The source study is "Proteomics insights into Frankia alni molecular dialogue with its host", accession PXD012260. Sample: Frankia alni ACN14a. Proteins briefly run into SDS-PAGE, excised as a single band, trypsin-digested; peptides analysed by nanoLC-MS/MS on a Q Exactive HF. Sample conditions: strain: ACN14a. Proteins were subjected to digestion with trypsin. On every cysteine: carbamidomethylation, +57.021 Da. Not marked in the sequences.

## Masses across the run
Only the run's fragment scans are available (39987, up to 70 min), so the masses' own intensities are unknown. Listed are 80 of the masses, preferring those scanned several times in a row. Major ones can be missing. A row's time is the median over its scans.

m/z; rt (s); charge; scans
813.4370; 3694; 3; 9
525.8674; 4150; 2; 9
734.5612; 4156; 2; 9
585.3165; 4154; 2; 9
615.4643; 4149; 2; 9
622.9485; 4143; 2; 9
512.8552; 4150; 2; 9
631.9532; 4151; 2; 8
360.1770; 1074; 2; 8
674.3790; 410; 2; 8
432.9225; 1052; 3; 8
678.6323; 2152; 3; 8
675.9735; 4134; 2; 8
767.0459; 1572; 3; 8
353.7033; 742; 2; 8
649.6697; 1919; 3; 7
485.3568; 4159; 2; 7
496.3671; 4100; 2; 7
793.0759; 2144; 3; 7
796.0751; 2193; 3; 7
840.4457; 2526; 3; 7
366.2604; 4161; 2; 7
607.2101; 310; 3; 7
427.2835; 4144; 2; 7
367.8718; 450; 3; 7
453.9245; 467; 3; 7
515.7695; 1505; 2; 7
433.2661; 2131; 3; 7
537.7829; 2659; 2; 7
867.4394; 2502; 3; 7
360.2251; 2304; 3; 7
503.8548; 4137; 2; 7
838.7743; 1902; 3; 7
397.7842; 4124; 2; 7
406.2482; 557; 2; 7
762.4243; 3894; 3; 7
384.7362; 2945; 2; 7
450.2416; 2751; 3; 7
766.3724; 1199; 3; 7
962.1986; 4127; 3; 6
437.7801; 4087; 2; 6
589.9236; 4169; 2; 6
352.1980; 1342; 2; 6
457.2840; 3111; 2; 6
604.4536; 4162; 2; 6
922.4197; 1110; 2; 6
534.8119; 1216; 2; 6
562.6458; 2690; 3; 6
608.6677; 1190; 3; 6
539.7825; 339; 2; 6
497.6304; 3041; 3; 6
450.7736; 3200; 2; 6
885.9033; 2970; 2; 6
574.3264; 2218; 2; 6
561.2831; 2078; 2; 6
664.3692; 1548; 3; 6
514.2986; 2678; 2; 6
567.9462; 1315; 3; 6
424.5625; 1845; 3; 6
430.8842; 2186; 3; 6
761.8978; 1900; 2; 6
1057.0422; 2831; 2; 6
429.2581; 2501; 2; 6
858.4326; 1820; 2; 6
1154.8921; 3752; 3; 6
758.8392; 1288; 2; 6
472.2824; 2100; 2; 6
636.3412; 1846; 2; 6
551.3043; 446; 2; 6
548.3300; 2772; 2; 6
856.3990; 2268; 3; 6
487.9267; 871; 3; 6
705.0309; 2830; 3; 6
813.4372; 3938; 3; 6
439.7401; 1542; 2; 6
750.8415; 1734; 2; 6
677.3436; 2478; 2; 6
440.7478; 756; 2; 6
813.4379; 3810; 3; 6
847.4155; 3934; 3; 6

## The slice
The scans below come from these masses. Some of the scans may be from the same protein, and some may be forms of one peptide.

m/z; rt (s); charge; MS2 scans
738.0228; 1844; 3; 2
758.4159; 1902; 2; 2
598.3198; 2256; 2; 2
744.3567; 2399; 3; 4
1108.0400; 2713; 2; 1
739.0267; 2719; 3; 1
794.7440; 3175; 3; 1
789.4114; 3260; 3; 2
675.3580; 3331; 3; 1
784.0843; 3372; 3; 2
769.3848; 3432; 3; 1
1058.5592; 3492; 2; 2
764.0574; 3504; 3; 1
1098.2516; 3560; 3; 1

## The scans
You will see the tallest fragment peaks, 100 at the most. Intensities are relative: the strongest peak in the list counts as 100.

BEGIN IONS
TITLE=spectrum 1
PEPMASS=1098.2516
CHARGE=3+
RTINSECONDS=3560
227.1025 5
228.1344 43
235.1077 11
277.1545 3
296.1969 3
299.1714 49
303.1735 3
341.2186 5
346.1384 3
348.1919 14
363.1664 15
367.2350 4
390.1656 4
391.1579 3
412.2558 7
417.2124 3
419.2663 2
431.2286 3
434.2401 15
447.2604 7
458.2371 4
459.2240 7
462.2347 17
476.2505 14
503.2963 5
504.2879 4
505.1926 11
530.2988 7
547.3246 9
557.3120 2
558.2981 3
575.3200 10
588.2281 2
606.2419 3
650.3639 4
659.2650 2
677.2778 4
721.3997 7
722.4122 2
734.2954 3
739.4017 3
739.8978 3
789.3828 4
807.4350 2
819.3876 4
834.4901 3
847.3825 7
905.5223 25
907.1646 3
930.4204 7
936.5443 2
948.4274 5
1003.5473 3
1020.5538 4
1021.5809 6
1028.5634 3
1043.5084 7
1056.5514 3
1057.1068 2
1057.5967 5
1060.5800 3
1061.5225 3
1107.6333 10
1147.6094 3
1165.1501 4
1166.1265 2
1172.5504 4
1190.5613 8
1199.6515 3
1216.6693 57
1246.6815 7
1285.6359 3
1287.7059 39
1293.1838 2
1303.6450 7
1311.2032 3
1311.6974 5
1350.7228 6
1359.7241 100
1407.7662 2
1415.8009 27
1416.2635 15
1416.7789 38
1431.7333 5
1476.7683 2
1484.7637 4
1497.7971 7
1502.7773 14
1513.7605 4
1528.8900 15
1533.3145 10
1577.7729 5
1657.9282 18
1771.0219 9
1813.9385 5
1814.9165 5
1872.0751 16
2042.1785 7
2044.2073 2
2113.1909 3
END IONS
Leading candidate: VQAYLPEYDTAGLTIEIKAPVDAIAFSLQR 0.99
Source protein: Isocitrate dehydrogenase [NADP] (icd, Q0RKL6)
Peak annotations: y25(2+) 1359.7241 | y11 1216.6693 | b3 299.1714 | b2 228.1344 | y12 1287.7059 | y13 1415.8009 | y8 905.5223 | y15 1657.9282 | b4 462.2347 | y17 1872.0751 | a4 434.2401 | y26(2+) 1416.2635 | y14 1528.8900 | int(QAY) 363.1664 | int(AYL) 348.1919 | int(QAYL) 476.2505 | int(AY) 235.1077 | int(PEYD) 505.1926 | y21(2+) 1107.6333 | y28(2+) 1533.3145 | b5 575.3200 | y16 1771.0219 | a5 547.3246 | y6 721.3997 | y23(2+) 1246.6815 | y19 2042.1785 | y27(2+) 1497.7971 | y25-18(2+) 1350.7228 | y19(2+) 1021.5809 | y24(2+) 13C 1311.6974 | y4 503.2963 | int(PE) 227.1025 | y9 1020.5538 | y5 650.3639 | int(PEYDTA) 677.2778 | y22(2+) 1165.1501 | int(PEY) 390.1656 | y11-17 1199.6515 | y7 834.4901 | y2 303.1735 | b5-17 558.2981 | int(PEYDT) 606.2419 | y24(2+) 1311.2032 | y20 2113.1909 | int(YL) 277.1545 | y17(2+) 936.5443 | y20(2+) 1057.1068 | y26-17(2+) 1407.7662 | b5-18 557.3120

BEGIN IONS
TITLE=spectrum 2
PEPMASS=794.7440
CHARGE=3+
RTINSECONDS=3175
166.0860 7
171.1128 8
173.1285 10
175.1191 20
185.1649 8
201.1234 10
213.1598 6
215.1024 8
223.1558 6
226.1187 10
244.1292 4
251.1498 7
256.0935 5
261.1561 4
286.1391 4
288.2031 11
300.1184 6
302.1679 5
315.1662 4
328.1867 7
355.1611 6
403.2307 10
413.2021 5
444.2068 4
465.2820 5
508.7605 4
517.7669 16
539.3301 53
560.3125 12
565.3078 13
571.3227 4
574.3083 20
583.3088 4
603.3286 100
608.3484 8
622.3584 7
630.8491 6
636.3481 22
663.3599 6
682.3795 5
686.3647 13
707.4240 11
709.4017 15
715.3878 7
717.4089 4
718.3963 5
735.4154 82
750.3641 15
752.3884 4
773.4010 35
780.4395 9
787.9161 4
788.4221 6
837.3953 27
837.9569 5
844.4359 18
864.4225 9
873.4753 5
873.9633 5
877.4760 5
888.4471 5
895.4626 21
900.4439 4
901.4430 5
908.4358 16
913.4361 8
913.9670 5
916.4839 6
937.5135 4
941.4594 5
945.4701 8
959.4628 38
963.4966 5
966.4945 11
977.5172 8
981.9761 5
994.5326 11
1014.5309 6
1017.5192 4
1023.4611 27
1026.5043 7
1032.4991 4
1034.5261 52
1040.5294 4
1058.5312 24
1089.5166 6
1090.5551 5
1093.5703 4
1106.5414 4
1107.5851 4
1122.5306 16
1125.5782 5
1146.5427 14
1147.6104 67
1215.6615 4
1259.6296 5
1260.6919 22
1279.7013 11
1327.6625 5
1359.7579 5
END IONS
Leading candidate: GITNLHVPSDIIVDASM(+15.99)PAM(+15.99)IR 0.99
Source protein: Isocitrate dehydrogenase [NADP] (icd, Q0RKL6)
Peak annotations: y5 603.3286 | b7 735.4154 | b11 1147.6104 | y5-64 539.3301 | b10 1034.5261 | y9-64 959.4628 | y7-64 773.4010 | y9 1023.4611 | y7 837.3953 | y10-64 1058.5312 | b6 636.3481 | b12 1260.6919 | y1 175.1191 | b11(2+) 574.3083 | y8-64 844.4359 | b10(2+) 517.7669 | y8 908.4358 | y10 1122.5306 | y6 750.3641 | b11-18(2+) 565.3078 | y6-64 686.3647 | a7 707.4240 | y2 288.2031 | b2 171.1128 | int(VD) 215.1024 | int(IV-28) 185.1649 | a6 608.3484 | int(LH) 251.1498 | int(IVD) 328.1867 | int(PSD) 300.1184 | b12(2+) 630.8491 | int(IV) 213.1598 | int(LH-28) 223.1558 | y5(2+) 302.1679 | int(PSDI) 413.2021 | b13 1359.7579 | b10-18(2+) 508.7605 | int(VDA) 286.1391 | b7-18 717.4089

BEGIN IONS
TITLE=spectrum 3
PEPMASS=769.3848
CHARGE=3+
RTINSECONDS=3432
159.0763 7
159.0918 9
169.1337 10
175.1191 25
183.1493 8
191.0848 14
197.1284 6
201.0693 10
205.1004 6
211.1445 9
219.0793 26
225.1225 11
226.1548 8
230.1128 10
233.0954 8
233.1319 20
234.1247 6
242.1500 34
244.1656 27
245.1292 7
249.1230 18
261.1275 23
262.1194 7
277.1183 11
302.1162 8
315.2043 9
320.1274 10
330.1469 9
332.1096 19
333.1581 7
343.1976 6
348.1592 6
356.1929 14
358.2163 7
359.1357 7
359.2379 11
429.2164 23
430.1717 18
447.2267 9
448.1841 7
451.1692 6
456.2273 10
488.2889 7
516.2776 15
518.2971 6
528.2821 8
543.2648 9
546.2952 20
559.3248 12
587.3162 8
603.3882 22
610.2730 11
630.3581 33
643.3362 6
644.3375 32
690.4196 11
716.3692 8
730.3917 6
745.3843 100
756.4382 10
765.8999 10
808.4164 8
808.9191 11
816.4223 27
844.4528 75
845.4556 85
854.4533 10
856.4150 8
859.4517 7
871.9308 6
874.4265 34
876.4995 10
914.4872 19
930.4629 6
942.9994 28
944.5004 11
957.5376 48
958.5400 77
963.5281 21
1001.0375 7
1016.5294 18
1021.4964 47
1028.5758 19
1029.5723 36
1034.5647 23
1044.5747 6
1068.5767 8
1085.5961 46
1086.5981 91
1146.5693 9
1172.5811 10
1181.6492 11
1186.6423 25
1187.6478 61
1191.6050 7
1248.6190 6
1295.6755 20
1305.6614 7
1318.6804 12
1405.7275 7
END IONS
Leading candidate: M(+15.99)LSVVPLMNGGGLFETGAGGSAPK 0.90
Source protein: Isocitrate dehydrogenase [NADP] (icd, Q0RKL6)
Peak annotations: y9 745.3843 | y11 1021.4964 | y10 874.4265 | y8 644.3375 | y2 244.1656 | b4-18 429.2164 | b2 261.1275 | a2 233.1319 | b5 546.2952 | y6 516.2776 | int(PLMN) 456.2273 | int(TGA) 230.1128 | b12 1172.5811 | b7 756.4382 | b4 447.2267 | b3-18 330.1469 | y3 315.2043 | y10-18 856.4150 | b5-18 528.2821 | y7 587.3162 | y2-18 226.1548 | y13 1191.6050 | a5 518.2971 | b2-64 197.1284 | b3 348.1592 | y20(2+) 930.4629 | y14 1248.6190 | y19-18(2+) 871.9308
Probable second peptide in the scan: IQNFASWSPFLVK, 2+, precursor 768.92. Ions: b2 242.1500 | b3 356.1929 | y5 603.3882 | y6 690.4196 | y7 876.4995 | y8 963.5281 | y9 1034.5647 | y11 1295.6755

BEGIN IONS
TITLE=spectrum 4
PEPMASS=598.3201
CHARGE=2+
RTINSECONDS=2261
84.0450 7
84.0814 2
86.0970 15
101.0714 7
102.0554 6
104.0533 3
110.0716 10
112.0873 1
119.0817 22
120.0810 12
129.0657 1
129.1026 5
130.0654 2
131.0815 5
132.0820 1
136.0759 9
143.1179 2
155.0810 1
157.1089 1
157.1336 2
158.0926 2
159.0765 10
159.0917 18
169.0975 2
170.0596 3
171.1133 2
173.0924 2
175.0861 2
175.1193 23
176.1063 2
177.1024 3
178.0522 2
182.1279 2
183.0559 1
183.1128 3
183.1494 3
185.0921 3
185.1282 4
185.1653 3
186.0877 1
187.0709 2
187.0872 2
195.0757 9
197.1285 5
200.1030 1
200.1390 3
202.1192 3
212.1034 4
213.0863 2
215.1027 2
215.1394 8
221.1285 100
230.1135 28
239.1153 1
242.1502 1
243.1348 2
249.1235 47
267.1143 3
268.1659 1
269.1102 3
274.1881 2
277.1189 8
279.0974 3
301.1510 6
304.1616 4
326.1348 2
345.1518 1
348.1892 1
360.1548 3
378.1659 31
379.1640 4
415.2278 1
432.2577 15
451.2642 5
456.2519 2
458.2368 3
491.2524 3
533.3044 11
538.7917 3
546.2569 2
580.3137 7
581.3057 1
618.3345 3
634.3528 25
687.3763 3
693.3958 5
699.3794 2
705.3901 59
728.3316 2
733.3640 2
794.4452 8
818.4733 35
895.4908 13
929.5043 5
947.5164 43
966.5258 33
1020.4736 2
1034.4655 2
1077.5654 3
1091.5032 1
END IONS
Leading candidate: TFEIATTGTVR 0.99
Source protein: Isocitrate dehydrogenase [NADP] (icd, Q0RKL6)
Peak annotations: a2 221.1285 | y7 705.3901 | b2 249.1235 | y9 947.5164 | y8 818.4733 | b3 378.1659 | y6 634.3528 | y1 175.1193 | immonium L/I 86.0970 | y4 432.2577 | immonium F 120.0810 | y5 533.3044 | int(TG) 159.0765 | int(EI-28) 215.1394 | int(FE) 277.1189 | immonium E-18 84.0450 | immonium E 102.0554 | int(TG-28) 131.0815 | y9-18 929.5043 | int(IA) 185.1282 | y7-18 687.3763 | y10-18(2+) 538.7917 | b4 491.2524 | b3-18 360.1548 | y10-17 1077.5654 | y1-17 158.0926 | int(EI) 243.1348 | y2 274.1881 | int(IA-28) 157.1336 | int(AT) 173.0924 | immonium R-17 112.0873 | y4-17 415.2278 | y1-18 157.1089 | int(AT-18) 155.0810

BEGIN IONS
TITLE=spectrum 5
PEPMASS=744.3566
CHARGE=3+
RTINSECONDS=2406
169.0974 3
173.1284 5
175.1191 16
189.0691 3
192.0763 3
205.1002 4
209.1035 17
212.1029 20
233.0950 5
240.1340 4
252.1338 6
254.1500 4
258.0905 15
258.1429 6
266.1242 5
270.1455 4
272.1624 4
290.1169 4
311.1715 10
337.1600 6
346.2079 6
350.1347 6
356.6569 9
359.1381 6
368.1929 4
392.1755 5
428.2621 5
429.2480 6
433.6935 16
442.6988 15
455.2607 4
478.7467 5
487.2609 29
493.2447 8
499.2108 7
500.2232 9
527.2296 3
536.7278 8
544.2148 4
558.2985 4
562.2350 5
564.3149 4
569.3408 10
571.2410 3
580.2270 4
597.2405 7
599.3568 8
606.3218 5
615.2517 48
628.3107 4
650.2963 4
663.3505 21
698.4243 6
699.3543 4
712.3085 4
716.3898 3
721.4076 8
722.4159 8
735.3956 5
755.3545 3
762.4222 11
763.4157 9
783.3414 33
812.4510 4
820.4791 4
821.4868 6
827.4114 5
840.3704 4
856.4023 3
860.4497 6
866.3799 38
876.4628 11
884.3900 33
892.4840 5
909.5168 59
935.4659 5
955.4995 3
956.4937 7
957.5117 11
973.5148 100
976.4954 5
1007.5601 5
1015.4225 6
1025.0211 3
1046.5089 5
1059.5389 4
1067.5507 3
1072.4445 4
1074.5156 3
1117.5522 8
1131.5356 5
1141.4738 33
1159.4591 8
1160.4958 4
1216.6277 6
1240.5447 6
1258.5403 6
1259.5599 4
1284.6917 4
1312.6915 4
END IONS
Leading candidate: AHGAYDPATMGSVPNVGLM(+15.99)AQK 0.99
Source protein: Isocitrate dehydrogenase [NADP] (icd, Q0RKL6)
Peak annotations: y9 973.5148 | y9-64 909.5168 | b6 615.2517 | b9-18 866.3799 | b12-18 1141.4738 | b9 884.3900 | b8 783.3414 | y9(2+) 487.2609 | y6 663.3505 | int(PN) 212.1029 | b2 209.1035 | b9-18(2+) 433.6935 | b9(2+) 442.6988 | y7 762.4222 | y8 876.4628 | int(VPN) 311.1715 | b5 500.2232 | b7(2+) 356.6569 | b11(2+) 536.7278 | y4 493.2447 | b10-18(2+) 499.2108 | b6-18 597.2405 | y9-17 956.4937 | b13 1258.5403 | y7-64 698.4243 | y4-64 429.2480 | y2-17 258.1429 | b4 337.1600 | y3 346.2079 | b13-18 1240.5447 | y12 1216.6277 | b10 1015.4225 | int(AYD) 350.1347 | int(PAT-18) 252.1338 | int(TM) 233.0950 | y9-17(2+) 478.7467 | b8(2+) 392.1755 | b3 266.1242 | y5 606.3218 | int(PNVGLM(+15.99)) 628.3107 | int(PAT) 270.1455 | int(TM-28) 205.1002 | b7 712.3085 | y9-64(2+) 455.2607 | b11 1072.4445 | int(TMG) 290.1169 | int(PNVG) 368.1929 | int(PA) 169.0974 | b12-18(2+) 571.2410 | int(MG) 189.0691

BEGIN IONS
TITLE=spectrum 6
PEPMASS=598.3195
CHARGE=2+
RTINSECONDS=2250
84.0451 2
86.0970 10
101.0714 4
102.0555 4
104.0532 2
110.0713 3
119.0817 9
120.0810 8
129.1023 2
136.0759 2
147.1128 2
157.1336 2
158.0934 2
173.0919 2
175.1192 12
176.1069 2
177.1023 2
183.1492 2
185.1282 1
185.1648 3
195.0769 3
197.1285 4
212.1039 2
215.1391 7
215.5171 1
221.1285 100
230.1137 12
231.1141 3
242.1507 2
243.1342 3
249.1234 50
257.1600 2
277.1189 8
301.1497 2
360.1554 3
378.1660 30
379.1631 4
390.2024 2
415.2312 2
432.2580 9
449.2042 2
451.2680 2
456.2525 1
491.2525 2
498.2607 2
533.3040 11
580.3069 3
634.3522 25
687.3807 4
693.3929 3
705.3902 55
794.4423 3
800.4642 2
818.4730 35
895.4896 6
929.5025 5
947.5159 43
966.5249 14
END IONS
Same precursor as scan 4 and at about the same time. Recurring here: that scan's b4, y1, y4, y5, y6, y7, y8 and y9.
Leading candidate: TFEIATTGTVR 0.99
Source protein: Isocitrate dehydrogenase [NADP] (icd, Q0RKL6)
Peak annotations: a2 221.1285 | y7 705.3902 | b2 249.1234 | y9 947.5159 | y8 818.4730 | b3 378.1660 | y6 634.3522 | y1 175.1192 | y5 533.3040 | immonium L/I 86.0970 | y4 432.2580 | immonium F 120.0810 | int(FE) 277.1189 | int(EI-28) 215.1391 | y9-18 929.5025 | y7-18 687.3807 | immonium E 102.0555 | int(EI) 243.1342 | b3-18 360.1554 | b2-18 231.1141 | y8-18 800.4642 | b4 491.2525 | y4-17 415.2312 | immonium E-18 84.0451 | int(AT) 173.0919 | y2-17 257.1600 | int(FEI) 390.2024 | int(IA-28) 157.1336 | y1-17 158.0934 | int(IA) 185.1282

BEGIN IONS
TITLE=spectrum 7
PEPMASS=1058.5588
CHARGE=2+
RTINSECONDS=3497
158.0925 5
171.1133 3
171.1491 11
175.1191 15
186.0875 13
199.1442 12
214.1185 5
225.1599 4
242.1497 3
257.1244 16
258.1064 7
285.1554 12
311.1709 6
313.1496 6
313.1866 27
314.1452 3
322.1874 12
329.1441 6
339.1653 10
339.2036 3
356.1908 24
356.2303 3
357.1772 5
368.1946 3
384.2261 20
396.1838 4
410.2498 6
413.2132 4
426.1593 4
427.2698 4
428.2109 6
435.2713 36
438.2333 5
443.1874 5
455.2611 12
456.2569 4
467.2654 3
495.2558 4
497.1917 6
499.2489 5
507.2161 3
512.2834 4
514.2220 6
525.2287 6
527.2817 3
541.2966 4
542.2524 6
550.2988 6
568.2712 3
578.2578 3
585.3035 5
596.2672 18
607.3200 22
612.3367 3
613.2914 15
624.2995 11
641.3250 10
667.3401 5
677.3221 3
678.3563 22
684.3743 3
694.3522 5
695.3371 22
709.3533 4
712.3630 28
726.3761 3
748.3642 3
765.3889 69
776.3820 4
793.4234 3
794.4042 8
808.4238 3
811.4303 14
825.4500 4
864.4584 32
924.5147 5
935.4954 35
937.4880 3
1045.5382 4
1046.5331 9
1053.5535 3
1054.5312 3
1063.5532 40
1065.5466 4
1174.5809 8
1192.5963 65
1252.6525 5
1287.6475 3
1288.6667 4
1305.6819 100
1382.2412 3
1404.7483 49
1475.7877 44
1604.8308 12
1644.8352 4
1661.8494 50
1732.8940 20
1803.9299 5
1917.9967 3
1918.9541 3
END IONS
Leading candidate: VVNAAGEAVLEQAVSAGDIFR 0.99
Source protein: Isocitrate dehydrogenase [NADP] (icd, Q0RKL6)
Peak annotations: y12 1305.6819 | y7 765.3889 | y11 1192.5963 | y16 1661.8494 | y13 1404.7483 | y14 1475.7877 | y10 1063.5532 | y3 435.2713 | y9 935.4954 | y8 864.4584 | b8 712.3630 | b3 313.1866 | int(VNAA) 356.1908 | b8-17 695.3371 | y5 607.3200 | y6 678.3563 | b4 384.2261 | y17 1732.8940 | int(NAA) 257.1244 | y1 175.1191 | b9 811.4303 | int(NA) 186.0875 | y15 1604.8308 | b2 199.1442 | y2 322.1874 | b5 455.2611 | int(VNA) 285.1554 | b7-17 624.2995 | a2 171.1491 | b7 641.3250 | y10-17 1046.5331 | b9-17 794.4042 | y11-18 1174.5809 | int(EQ) 258.1064 | y4 550.2988 | int(EQA) 329.1441 | int(EQAV) 428.2109 | b8-18 694.3522 | int(VN) 214.1185 | y1-17 158.0925 | int(GEAV) 357.1772 | b10 924.5147 | y18 1803.9299 | b13 1252.6525 | b5-17 438.2333 | y16-17 1644.8352 | y10-18 1045.5382 | b6-17 495.2558 | b6 512.2834 | a5 427.2698 | int(NAAG) 314.1452 | a4 356.2303 | b9-18 793.4234 | int(AV) 171.1133 | b11 1053.5535 | y7-17 748.3642

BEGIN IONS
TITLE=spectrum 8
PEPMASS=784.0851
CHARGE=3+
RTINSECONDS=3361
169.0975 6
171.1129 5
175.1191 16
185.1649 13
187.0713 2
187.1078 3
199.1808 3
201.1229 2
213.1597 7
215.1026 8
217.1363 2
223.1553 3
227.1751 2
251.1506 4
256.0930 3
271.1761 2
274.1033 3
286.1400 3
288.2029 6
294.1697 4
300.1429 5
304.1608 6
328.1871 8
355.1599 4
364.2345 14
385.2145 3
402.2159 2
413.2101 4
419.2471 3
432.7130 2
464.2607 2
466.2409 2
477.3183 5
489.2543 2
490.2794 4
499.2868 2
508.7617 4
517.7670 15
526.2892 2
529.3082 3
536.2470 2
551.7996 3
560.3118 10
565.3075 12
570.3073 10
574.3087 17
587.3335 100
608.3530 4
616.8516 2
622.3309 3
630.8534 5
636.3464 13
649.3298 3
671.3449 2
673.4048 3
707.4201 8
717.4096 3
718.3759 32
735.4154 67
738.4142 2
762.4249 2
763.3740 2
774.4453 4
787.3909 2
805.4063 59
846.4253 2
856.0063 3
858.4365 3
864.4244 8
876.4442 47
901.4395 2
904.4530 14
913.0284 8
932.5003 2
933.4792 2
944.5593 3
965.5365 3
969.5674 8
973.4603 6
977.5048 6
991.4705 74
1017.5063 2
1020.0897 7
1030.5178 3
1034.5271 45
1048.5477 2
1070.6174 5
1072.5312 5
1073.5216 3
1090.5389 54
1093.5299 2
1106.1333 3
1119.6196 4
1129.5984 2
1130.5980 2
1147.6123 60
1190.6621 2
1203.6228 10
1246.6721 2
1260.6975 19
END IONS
Against scan 2, the neutral mass is about 31.98 Da lighter. The peaks in common include scan 2's b10, b10(2+), b11, b11(2+), b12, b12(2+), y1 and y2. Moved by the same mass: that scan's y6 to 718.3759, y7 to 805.4063, y8 to 876.4442, y9 to 991.4705, y10 to 1090.5389.
Leading candidate: GITNLHVPSDIIVDASMPAMIR 0.90
Source protein: Isocitrate dehydrogenase [NADP] (icd, Q0RKL6)
Peak annotations: y5 587.3335 | y9 991.4705 | b7 735.4154 | b11 1147.6123 | y7 805.4063 | y10 1090.5389 | y8 876.4442 | b10 1034.5271 | y6 718.3759 | b12 1260.6975 | b11(2+) 574.3087 | y1 175.1191 | b10(2+) 517.7670 | b6 636.3464 | int(IV-28) 185.1649 | b11-18(2+) 565.3075 | y11 1203.6228 | y5-17 570.3073 | int(IVD) 328.1871 | a7 707.4201 | int(VD) 215.1026 | int(IV) 213.1597 | int(PA) 169.0975 | y9-18 973.4603 | y2 288.2029 | b2 171.1129 | b12(2+) 630.8534 | y10-18 1072.5312 | y5(2+) 294.1697 | a6 608.3530 | b10-18(2+) 508.7617 | int(LH) 251.1506 | a11 1119.6196 | y4 490.2794 | int(VDA) 286.1400 | int(II-28) 199.1808 | int(VD-28) 187.1078 | y3 419.2471 | int(LH-28) 223.1553 | y8-18 858.4365 | b7-18 717.4096 | int(DAS-18) 256.0930 | y10-17 1073.5216 | int(DAS) 274.1033 | b11-18 13C 1130.5980 | int(PSDII) 526.2892 | int(DA) 187.0713 | int(TNLH) 466.2409 | b5 499.2868 | b10-17 1017.5063 | int(NLHV) 464.2607 | y7-18 787.3909 | int(II) 227.1751 | y2-17 271.1761 | y3-17 402.2159 | b11-18 1129.5984

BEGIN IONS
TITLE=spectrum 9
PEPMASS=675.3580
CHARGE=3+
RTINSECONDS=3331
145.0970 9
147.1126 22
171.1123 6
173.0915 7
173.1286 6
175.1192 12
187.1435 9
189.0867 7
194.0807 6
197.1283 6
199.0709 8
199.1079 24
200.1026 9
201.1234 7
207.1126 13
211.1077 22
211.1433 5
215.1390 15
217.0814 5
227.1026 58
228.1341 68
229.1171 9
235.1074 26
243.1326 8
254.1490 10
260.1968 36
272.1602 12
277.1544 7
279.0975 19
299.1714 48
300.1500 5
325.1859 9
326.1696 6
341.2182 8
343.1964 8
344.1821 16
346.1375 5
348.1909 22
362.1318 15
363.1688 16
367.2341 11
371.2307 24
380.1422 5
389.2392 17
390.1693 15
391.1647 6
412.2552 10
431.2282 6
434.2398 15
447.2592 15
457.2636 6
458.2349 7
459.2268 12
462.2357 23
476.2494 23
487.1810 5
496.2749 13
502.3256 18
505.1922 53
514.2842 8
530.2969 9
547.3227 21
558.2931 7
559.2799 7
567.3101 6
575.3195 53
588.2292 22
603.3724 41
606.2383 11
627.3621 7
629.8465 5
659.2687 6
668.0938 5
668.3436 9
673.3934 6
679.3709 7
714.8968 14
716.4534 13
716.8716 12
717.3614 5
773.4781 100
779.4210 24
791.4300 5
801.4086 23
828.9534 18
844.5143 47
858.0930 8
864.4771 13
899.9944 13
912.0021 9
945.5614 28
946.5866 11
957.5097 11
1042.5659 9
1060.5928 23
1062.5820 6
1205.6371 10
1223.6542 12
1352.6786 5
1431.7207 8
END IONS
Relative to scan 1, this peptide measures about 1268.68 Da lighter. Recurring here: scan 1's b2, b3, b4 and b5. Shifted by that mass: scan 1's y15 to 389.2392 (y3 here), y20 to 844.5143 (y8 here).
Leading candidate: VQAYLPEYDTAGLTIEIK 0.99
Source protein: Isocitrate dehydrogenase [NADP] (icd, Q0RKL6)
Peak annotations: y7 773.4781 | b2 228.1341 | int(PE) 227.1026 | b5 575.3195 | int(PEYD) 505.1922 | b3 299.1714 | y8 844.5143 | y5 603.3724 | y2 260.1968 | y9 945.5614 | int(AY) 235.1074 | int(PE-28) 199.1079 | y3-18 371.2307 | b7 801.4086 | b4 462.2357 | int(QAYL) 476.2494 | y10 1060.5928 | b2-17 211.1077 | int(AYL) 348.1909 | y1 147.1126 | a5 547.3227 | int(YD) 279.0975 | y4 502.3256 | y3 389.2392 | int(QAY) 363.1688 | int(TIE) 344.1821 | int(YDT-18) 362.1318 | int(PEY) 390.1693 | a4 434.2398 | int(LT) 215.1390 | y6 716.4534 | int(AY-28) 207.1126 | y13-17(2+) 716.8716 | y11 1223.6542 | int(GLT) 272.1602 | int(PEYDT) 606.2383 | y11-18 1205.6371 | int(GLT-18) 254.1490 | y10-18 1042.5659 | int(LT-28) 187.1435 | y12-17(2+) 668.3436 | int(TA-28) 145.0970 | int(QA) 200.1026 | y13-18 1431.7207 | int(TAGL) 343.1964 | int(IE) 243.1326 | int(DT-18) 199.0709 | int(DT-28) 189.0867 | int(YL) 277.1544 | int(TA) 173.0915 | b5-17 558.2931 | int(LT-18) 197.1283 | int(LTIE) 457.2636 | int(GL) 171.1123 | int(TIE-18) 326.1696 | int(DT) 217.0814 | int(LP) 211.1433 | int(YDT) 380.1422

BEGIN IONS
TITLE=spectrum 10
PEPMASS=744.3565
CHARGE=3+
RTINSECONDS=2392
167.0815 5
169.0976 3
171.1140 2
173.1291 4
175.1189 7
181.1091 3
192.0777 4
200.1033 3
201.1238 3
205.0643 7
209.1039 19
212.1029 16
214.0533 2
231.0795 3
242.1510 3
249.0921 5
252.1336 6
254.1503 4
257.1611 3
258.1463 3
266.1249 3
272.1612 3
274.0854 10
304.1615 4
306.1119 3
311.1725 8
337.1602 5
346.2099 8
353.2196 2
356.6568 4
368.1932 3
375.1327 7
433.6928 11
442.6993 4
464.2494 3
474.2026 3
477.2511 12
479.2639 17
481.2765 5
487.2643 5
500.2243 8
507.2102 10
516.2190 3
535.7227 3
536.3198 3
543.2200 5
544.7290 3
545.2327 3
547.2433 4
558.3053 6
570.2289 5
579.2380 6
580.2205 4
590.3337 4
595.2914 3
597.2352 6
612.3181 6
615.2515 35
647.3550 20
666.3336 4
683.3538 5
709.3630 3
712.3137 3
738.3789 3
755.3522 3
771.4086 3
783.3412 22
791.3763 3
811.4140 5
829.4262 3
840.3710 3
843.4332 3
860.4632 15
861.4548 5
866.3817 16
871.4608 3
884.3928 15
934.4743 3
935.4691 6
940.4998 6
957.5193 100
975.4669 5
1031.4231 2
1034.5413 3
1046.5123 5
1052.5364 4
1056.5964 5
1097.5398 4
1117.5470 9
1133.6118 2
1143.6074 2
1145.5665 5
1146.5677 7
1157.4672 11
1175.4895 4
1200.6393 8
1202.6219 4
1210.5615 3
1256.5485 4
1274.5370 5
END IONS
The same precursor as scan 5 and at about the same time. A modification may sit on another residue here, which would move the fragments between the two sites. The peaks in common include scan 5's b5, b6, b7, b7(2+), b8, b9, b9(2+) and y3.
Leading candidate: AHGAYDPATM(+15.99)GSVPNVGLMAQK 0.99
Source protein: Isocitrate dehydrogenase [NADP] (icd, Q0RKL6)
Peak annotations: y9 957.5193 | b6 615.2515 | b8 783.3412 | y6 647.3550 | b2 209.1039 | y9(2+) 479.2639 | int(PN) 212.1029 | b9-18 866.3817 | y8 860.4632 | b9 884.3928 | y4 477.2511 | b12-18 1157.4672 | b9-18(2+) 433.6928 | b10-18(2+) 507.2102 | y3 346.2099 | int(VPN) 311.1725 | y12 1200.6393 | b5 500.2243 | int(M(+15.99)G) 205.0643 | int(PNVGLM) 612.3181 | b12-18(2+) 579.2380 | b6-18 597.2352 | y9-17 940.4998 | y10 1056.5964 | b4 337.1602 | int(PNVGL) 481.2765 | int(TM(+15.99)) 249.0921 | b13 1274.5370 | b7(2+) 356.6568 | b12 1175.4895 | b13-18 1256.5485 | b9(2+) 442.6993 | y5 590.3337 | b3 266.1249 | b11-18(2+) 535.7227 | int(PNVG) 368.1932 | b7 712.3137 | int(TM(+15.99)G) 306.1119 | int(PA) 169.0976 | y2-17 258.1463 | a8 755.3522 | int(TM(+15.99)-18) 231.0795 | b11(2+) 13C 545.2327 | y8-17 843.4332 | int(PATM(+15.99)G) 474.2026 | a2 181.1091 | int(AQ) 200.1033 | b10(2+) 516.2190 | b11(2+) 544.7290 | y2-18 257.1611 | y11 1143.6074 | int(GL) 171.1140 | b10 1031.4231
Probable second peptide in the scan: QNLHTNVAGVVYYNVAPSQR, 3+, precursor 744.05. Ions: y1 175.1189 | y4 487.2643 | y7 771.4086 | y8 934.4743 | b9 935.4691 | b10 1034.5413 | y9 1097.5398 | b11 1133.6118

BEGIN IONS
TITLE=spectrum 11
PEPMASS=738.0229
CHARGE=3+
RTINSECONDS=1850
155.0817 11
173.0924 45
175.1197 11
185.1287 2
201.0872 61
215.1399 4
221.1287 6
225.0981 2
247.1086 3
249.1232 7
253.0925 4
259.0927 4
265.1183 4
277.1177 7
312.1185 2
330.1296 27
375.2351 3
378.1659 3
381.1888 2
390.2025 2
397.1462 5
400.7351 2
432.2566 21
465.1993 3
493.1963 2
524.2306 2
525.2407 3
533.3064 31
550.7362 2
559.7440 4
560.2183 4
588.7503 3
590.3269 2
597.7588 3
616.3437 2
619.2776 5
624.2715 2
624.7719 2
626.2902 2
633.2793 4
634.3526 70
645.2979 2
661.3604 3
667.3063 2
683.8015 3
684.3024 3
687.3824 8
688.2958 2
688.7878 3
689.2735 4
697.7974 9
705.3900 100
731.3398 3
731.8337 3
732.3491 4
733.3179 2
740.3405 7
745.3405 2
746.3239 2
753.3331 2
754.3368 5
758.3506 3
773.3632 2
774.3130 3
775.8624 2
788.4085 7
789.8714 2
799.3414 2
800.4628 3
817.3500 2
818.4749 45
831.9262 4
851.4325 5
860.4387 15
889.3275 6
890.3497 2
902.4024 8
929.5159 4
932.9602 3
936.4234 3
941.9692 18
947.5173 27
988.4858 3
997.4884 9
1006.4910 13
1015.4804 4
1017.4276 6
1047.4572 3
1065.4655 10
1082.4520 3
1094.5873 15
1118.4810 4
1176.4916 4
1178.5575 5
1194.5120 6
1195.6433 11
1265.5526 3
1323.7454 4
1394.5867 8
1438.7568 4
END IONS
Against scan 4, this peptide measures about 1016.42 Da heavier. The peaks in common include that scan's y1, y4, y5, y6, y7, y8 and y9. Moved by the same mass: that scan's b2 to 1265.5526 (b11 here), b3 to 1394.5867 (b12 here).
Leading candidate: AEEYGSHDKTFEIATTGTVR 0.99
Source protein: Isocitrate dehydrogenase [NADP] (icd, Q0RKL6)
Peak annotations: y7 705.3900 | y6 634.3526 | b2 201.0872 | a2 173.0924 | y8 818.4749 | y5 533.3064 | b3 330.1296 | y9 947.5173 | y4 432.2566 | y17(2+) 941.9692 | y16(2+) 860.4387 | y10 1094.5873 | y18(2+) 1006.4910 | y11 1195.6433 | y1 175.1197 | b12(2+) 697.7974 | y18-18(2+) 997.4884 | b12 1394.5867 | y7-18 687.3824 | int(FE) 277.1177 | int(TF) 249.1232 | y14(2+) 788.4085 | b9 1017.4276 | int(TF-28) 221.1287 | b8 889.3275 | y16-18(2+) 851.4325 | b13(2+) 754.3368 | int(GSHD) 397.1462 | b11(2+) 633.2793 | b10(2+) 559.7440 | precursor-17(3+) 732.3491 | y9-18 929.5159 | int(EE) 259.0927 | y13 1438.7568 | int(HD) 253.0925 | y15(2+) 831.9262 | b10 1118.4810 | y17-18(2+) 932.9602 | b12-18(2+) 688.7878 | int(TFE) 378.1659 | y8-18 800.4628 | a4 465.1993 | b11 1265.5526 | y3 375.2351 | b7 774.3130 | y8-18(2+) 400.7351 | int(HDK) 381.1888 | b3-18 312.1185 | y6-18 616.3437 | b4 493.1963 | int(IA) 185.1287 | b13-18(2+) 745.3405 | b11-18(2+) 13C 624.7719 | int(FEI) 390.2025 | b10-18(2+) 550.7362 | int(SH) 225.0981 | b11-18(2+) 624.2715

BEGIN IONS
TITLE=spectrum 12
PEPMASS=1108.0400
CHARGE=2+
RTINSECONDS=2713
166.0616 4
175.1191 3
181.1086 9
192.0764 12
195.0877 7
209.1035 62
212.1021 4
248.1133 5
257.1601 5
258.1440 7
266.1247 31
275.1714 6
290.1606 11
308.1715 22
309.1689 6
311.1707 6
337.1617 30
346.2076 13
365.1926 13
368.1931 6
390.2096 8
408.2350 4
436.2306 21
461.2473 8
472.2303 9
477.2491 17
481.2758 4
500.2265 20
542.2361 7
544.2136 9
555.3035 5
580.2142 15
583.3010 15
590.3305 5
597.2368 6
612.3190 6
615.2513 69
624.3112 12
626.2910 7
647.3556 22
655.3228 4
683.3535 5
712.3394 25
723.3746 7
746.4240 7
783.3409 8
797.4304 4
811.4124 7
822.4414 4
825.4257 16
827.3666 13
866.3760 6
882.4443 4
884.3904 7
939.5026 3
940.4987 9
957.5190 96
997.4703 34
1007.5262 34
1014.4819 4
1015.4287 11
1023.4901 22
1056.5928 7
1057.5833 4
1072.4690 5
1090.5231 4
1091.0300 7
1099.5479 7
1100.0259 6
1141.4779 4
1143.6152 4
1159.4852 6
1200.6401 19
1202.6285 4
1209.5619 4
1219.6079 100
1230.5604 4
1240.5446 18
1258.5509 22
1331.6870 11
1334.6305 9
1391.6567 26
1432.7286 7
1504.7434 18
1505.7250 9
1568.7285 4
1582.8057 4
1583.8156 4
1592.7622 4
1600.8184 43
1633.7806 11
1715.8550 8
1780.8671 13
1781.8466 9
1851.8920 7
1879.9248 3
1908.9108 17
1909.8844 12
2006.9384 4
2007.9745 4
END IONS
Against scan 10, this peptide measures about 15.98 Da lighter. Shared peaks include that scan's y3, y4, y5, y6, y9, y10, y11 and y12. Moved by the same mass: scan 10's b10 to 1015.4287, b12 to 1159.4852, b13 to 1258.5509.
Leading candidate: AHGAYDPATMGSVPNVGLMAQK 0.99
Source protein: Isocitrate dehydrogenase [NADP] (icd, Q0RKL6)
Peak annotations: y9 957.5190 | b6 615.2513 | b2 209.1035 | y16 1600.8184 | b3 266.1247 | b4 337.1617 | b13 1258.5509 | y6 647.3556 | b5 500.2265 | y12 1200.6401 | b13-18 1240.5446 | y4 477.2491 | y3 346.2076 | y13 1331.6870 | b10 1015.4287 | y9-17 940.4987 | a5 472.2303 | a2 181.1086 | b8 783.3409 | y17 1715.8550 | y7 746.4240 | int(HG) 195.0877 | b9 884.3904 | y10 1056.5928 | y2-17 258.1440 | y14 1432.7286 | b6-18 597.2368 | b9-18 866.3760 | a4 309.1689 | y2 275.1714 | int(VPN) 311.1707 | int(PNVG) 368.1931 | int(PNVGLM) 612.3190 | b12 1159.4852 | y2-18 257.1601 | y5 590.3305 | b3-18 248.1133 | b12-18 1141.4779 | y16-18 13C 1583.8156 | a13 1230.5604 | int(PNVGL) 481.2758 | int(PN) 212.1021 | y11 1143.6152 | b16 1568.7285 | y16-18 1582.8057

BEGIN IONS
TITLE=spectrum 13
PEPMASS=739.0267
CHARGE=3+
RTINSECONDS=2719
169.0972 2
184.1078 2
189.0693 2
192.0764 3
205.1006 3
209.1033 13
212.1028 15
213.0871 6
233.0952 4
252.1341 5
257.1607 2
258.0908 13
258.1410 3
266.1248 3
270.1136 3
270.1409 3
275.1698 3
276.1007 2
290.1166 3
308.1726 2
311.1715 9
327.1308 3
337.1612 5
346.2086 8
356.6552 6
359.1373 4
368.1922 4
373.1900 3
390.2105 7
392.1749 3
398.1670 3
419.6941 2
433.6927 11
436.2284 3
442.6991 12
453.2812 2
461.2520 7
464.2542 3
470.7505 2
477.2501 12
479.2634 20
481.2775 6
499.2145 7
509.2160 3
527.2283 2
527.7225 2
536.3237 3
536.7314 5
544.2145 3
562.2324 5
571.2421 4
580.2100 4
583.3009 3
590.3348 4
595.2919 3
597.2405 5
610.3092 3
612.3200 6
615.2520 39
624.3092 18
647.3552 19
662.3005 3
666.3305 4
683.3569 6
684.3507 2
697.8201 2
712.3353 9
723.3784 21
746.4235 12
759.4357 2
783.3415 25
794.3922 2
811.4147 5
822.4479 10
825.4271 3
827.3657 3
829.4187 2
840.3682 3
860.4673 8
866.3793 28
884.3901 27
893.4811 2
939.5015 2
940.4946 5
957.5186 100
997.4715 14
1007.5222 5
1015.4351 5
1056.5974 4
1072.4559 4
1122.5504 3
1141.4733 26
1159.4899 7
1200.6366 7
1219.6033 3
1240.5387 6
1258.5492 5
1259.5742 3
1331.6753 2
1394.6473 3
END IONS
The same neutral mass as scan 12, at another charge and at about the same time. Recurring here: that scan's y4, y5, y6, y7, y9, y10, y12 and y13.
Leading candidate: AHGAYDPATMGSVPNVGLMAQK 0.99
Source protein: Isocitrate dehydrogenase [NADP] (icd, Q0RKL6)
Peak annotations: y9 957.5186 | b6 615.2520 | b9-18 866.3793 | b9 884.3901 | b12-18 1141.4733 | b8 783.3415 | y9(2+) 479.2634 | y6 647.3552 | int(PN) 212.1028 | b2 209.1033 | int(MGS-18) 258.0908 | y7 746.4235 | y4 477.2501 | b9(2+) 442.6991 | b9-18(2+) 433.6927 | int(VPN) 311.1715 | y3 346.2086 | y8 860.4673 | b10-18(2+) 499.2145 | y12 1200.6366 | b12 1159.4899 | b7(2+) 356.6552 | int(DP) 213.0871 | int(PNVGLM) 612.3200 | int(PNVGL) 481.2775 | b13-18 1240.5387 | b13 1258.5492 | y9-17 940.4946 | b6-18 597.2405 | b4 337.1612 | b10 1015.4351 | b11(2+) 536.7314 | b11 1072.4559 | y5 590.3348 | int(TM) 233.0952 | y10 1056.5974 | b12-18(2+) 571.2421 | int(PNVG) 368.1922 | b8(2+) 392.1749 | int(TM-28) 205.1006 | b3 266.1248 | y2 275.1698 | int(GLMA) 373.1900 | int(TMG) 290.1166 | b11-18(2+) 527.7225 | int(PN-28) 184.1078 | y9-17(2+) 470.7505 | y2-18 257.1607 | int(MG) 189.0693 | int(MGS) 276.1007 | int(PA) 169.0972 | y13 1331.6753
Probable second peptide in the scan: AVHGAFELGDPDGGAVVYAGTGR, 3+, precursor 739.36. Ions: b3 308.1726 | y4 390.2105 | b5 436.2284 | b6 583.3009 | y6 624.3092 | y7 723.3784 | y8 822.4479 | b8 825.4271 | y9 893.4811 | b10 997.4715 | y11 1007.5222 | y12 1122.5504 | y13 1219.6033

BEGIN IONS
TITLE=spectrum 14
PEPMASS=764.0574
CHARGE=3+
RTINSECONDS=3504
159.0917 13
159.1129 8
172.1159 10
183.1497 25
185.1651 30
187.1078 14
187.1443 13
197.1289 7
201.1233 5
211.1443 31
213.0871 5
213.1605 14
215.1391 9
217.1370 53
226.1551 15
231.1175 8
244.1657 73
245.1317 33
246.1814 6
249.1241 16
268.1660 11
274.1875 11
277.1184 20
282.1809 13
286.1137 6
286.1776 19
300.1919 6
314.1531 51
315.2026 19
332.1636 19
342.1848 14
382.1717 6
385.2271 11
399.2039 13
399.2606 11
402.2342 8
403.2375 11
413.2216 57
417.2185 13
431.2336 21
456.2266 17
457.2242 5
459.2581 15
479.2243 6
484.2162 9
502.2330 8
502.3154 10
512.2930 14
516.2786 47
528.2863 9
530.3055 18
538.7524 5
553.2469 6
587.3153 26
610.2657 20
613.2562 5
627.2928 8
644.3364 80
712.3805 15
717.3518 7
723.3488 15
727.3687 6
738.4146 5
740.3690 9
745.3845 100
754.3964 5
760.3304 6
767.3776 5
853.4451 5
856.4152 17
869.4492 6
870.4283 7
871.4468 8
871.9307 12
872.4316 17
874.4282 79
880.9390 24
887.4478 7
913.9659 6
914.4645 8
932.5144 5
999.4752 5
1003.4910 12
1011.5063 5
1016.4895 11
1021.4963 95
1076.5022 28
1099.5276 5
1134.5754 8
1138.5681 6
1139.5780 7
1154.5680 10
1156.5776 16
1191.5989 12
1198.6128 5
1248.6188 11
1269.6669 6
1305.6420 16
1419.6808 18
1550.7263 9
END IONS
Compared with scan 3, this peptide measures about 15.98 Da lighter. Shared peaks include that scan's y6, y7, y8, y9, y10, y11, y13 and y14. Moved by the same mass: scan 3's b4 to 431.2336, b5 to 530.3055, b12 to 1156.5776.
Leading candidate: MLSVVPLMNGGGLFETGAGGSAPK 0.99
Source protein: Isocitrate dehydrogenase [NADP] (icd, Q0RKL6)
Peak annotations: y9 745.3845 | y11 1021.4963 | y8 644.3364 | y10 874.4282 | y2 244.1657 | b4-18 413.2216 | a2 217.1370 | b3-18 314.1531 | y6 516.2786 | b2 245.1317 | int(PL) 211.1443 | y7 587.3153 | int(PL-28) 183.1497 | y19(2+) 880.9390 | b4 431.2336 | int(FE) 277.1184 | b3 332.1636 | int(SVV) 286.1776 | y3 315.2026 | y16 1419.6808 | b5 530.3055 | y10-18 856.4152 | int(PLMN) 456.2266 | y19-17(2+) 872.4316 | b12 1156.5776 | int(FE-28) 249.1241 | y15 1305.6420 | y2-18 226.1551 | y5 459.2581 | int(PLM) 342.1848 | b5-18 512.2930 | int(SV) 187.1078 | int(LSV-18) 282.1809 | y13 1191.5989 | y19-18(2+) 871.9307 | y11-18 1003.4910 | a4 403.2375 | int(LSVV) 399.2606 | y14 1248.6188 | int(SVV-18) 268.1660 | y17 1550.7263 | y12 1134.5754 | y4 402.2342 | int(SV-28) 159.1129 | b12-18 13C 1139.5780 | int(VP) 197.1289 | b13 1269.6669 | int(LSV) 300.1919 | y9-18 727.3687 | int(NGGG) 286.1137 | b12-18 1138.5681 | int(LS) 201.1233

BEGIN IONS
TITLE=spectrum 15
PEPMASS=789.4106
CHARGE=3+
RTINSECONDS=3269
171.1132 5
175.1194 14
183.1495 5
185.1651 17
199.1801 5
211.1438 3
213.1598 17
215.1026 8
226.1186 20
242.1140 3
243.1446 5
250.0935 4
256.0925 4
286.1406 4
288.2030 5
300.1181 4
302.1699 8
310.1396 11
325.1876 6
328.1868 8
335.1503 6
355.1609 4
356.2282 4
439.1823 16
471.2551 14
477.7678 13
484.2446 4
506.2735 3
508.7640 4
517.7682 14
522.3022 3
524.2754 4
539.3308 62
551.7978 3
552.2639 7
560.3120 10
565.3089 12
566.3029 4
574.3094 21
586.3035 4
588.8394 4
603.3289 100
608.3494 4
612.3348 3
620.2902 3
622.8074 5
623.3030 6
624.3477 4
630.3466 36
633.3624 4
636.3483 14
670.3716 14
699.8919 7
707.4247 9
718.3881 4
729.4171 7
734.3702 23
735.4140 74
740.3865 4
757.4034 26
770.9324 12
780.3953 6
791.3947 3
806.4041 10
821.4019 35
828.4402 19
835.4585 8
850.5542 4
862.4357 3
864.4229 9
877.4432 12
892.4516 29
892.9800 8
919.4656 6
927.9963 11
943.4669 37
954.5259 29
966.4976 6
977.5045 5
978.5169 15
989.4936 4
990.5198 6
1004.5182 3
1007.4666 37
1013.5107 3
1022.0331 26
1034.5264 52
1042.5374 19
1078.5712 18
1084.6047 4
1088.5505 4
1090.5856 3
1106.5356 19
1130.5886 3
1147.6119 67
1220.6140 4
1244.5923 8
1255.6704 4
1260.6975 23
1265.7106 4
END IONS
Relative to scan 2, this peptide measures about 16.00 Da lighter. Shared peaks include scan 2's b10(2+), b11, b11(2+), b12, y1, y2, y5 and y5(2+). Shifted by that mass: that scan's y6 to 734.3702, y7 to 821.4019, y9 to 1007.4666, y10 to 1106.5356.
Leading candidate: GITNLHVPSDIIVDASMPAM(+15.99)IR 0.99
Source protein: Isocitrate dehydrogenase [NADP] (icd, Q0RKL6)
Peak annotations: y5 603.3289 | b7 735.4140 | b11 1147.6119 | y5-64 539.3308 | b10 1034.5264 | y9-64 943.4669 | y9 1007.4666 | y7 821.4019 | y7-64 757.4034 | y6 734.3702 | b12 1260.6975 | b11(2+) 574.3094 | y10-64 1042.5374 | y8-64 828.4402 | y10 1106.5356 | int(IV) 213.1598 | int(IV-28) 185.1651 | y6-64 670.3716 | y1 175.1194 | b10(2+) 517.7682 | b6 636.3483 | b11-18(2+) 565.3089 | a7 707.4247 | int(VD) 215.1026 | int(IVD) 328.1868 | y5(2+) 302.1699 | b19(2+) 966.4976 | b2 171.1132 | y2 288.2030 | int(VDA) 286.1406 | a6 608.3494 | y5-17 586.3035 | b10-18(2+) 508.7640 | b7-17 718.3881 | int(PSD) 300.1181 | b11-17 1130.5886 | y4 506.2735

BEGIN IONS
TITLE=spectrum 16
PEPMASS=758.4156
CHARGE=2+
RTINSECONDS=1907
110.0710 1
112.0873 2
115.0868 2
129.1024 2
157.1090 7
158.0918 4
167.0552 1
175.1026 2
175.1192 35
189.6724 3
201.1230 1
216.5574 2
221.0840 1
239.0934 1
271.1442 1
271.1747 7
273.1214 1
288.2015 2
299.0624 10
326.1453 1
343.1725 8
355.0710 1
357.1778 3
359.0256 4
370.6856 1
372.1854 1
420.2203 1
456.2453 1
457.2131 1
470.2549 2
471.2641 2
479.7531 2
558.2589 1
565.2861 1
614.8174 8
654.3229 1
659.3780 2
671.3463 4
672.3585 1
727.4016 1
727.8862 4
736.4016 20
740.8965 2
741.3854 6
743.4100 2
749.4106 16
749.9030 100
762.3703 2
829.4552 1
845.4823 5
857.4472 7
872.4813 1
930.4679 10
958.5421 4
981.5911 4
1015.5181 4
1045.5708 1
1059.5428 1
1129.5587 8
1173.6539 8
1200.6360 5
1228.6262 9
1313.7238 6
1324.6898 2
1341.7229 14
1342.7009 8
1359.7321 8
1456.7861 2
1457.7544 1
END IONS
Leading candidate: RGENTISVTGNVLR 0.99
Source protein: Isocitrate dehydrogenase [NADP] (icd, Q0RKL6)
Peak annotations: precursor-17(2+) 749.9030 | y1 175.1192 | precursor-18(2+) 749.4106 | b13 1341.7229 | b12 1228.6262 | b11 1129.5587 | b12(2+) 614.8174 | y13 1359.7321 | y13-17 1342.7009 | b3 343.1725 | y11 1173.6539 | y2-17 271.1747 | y1-18 157.1090 | b8 857.4472 | a13 1313.7238 | a12 1200.6360 | y8 845.4823 | b10 1015.5181 | y1-17 158.0918 | b6 671.3463 | y2 288.2015 | b9(2+) 479.7531 | b13-17 1324.6898 | immonium R-17 112.0873 | y6 659.3780 | a8 829.4552 | b4 457.2131 | b8-18(2+) 420.2203 | b7-18(2+) 370.6856 | int(VTGN) 372.1854 | int(TGN) 273.1214 | b6-17 654.3229 | b11(2+) 565.2861 | b5 558.2589 | int(IS) 201.1230 | b3-17 326.1453

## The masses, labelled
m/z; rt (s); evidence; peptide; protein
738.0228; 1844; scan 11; AEEYGSHDKTFEIATTGTVR; icd
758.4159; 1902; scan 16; RGENTISVTGNVLR; icd
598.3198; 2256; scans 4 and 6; TFEIATTGTVR; icd
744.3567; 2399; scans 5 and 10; AHGAYDPATMGSVPNVGLM(+15.99)AQK; icd
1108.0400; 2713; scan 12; AHGAYDPATMGSVPNVGLMAQK; icd
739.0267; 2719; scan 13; AHGAYDPATMGSVPNVGLMAQK; icd
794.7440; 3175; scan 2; GITNLHVPSDIIVDASM(+15.99)PAM(+15.99)IR; icd
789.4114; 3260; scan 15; GITNLHVPSDIIVDASMPAM(+15.99)IR; icd
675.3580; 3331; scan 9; VQAYLPEYDTAGLTIEIK; icd
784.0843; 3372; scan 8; GITNLHVPSDIIVDASMPAMIR; icd
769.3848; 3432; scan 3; M(+15.99)LSVVPLMNGGGLFETGAGGSAPK; icd
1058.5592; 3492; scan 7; VVNAAGEAVLEQAVSAGDIFR; icd
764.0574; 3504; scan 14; MLSVVPLMNGGGLFETGAGGSAPK; icd
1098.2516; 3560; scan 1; VQAYLPEYDTAGLTIEIKAPVDAIAFSLQR; icd

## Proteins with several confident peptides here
- Scans 1, 2, 3, 4, 5, 6, 7, 8, 9, 10, 11, 12, 13, 14, 15 and 16: 9 peptides of Isocitrate dehydrogenase [NADP] (icd, Q0RKL6). These scans cover residues 335-356, 393-455, 500-529, 532-545 and 563-586 of its 739 residues.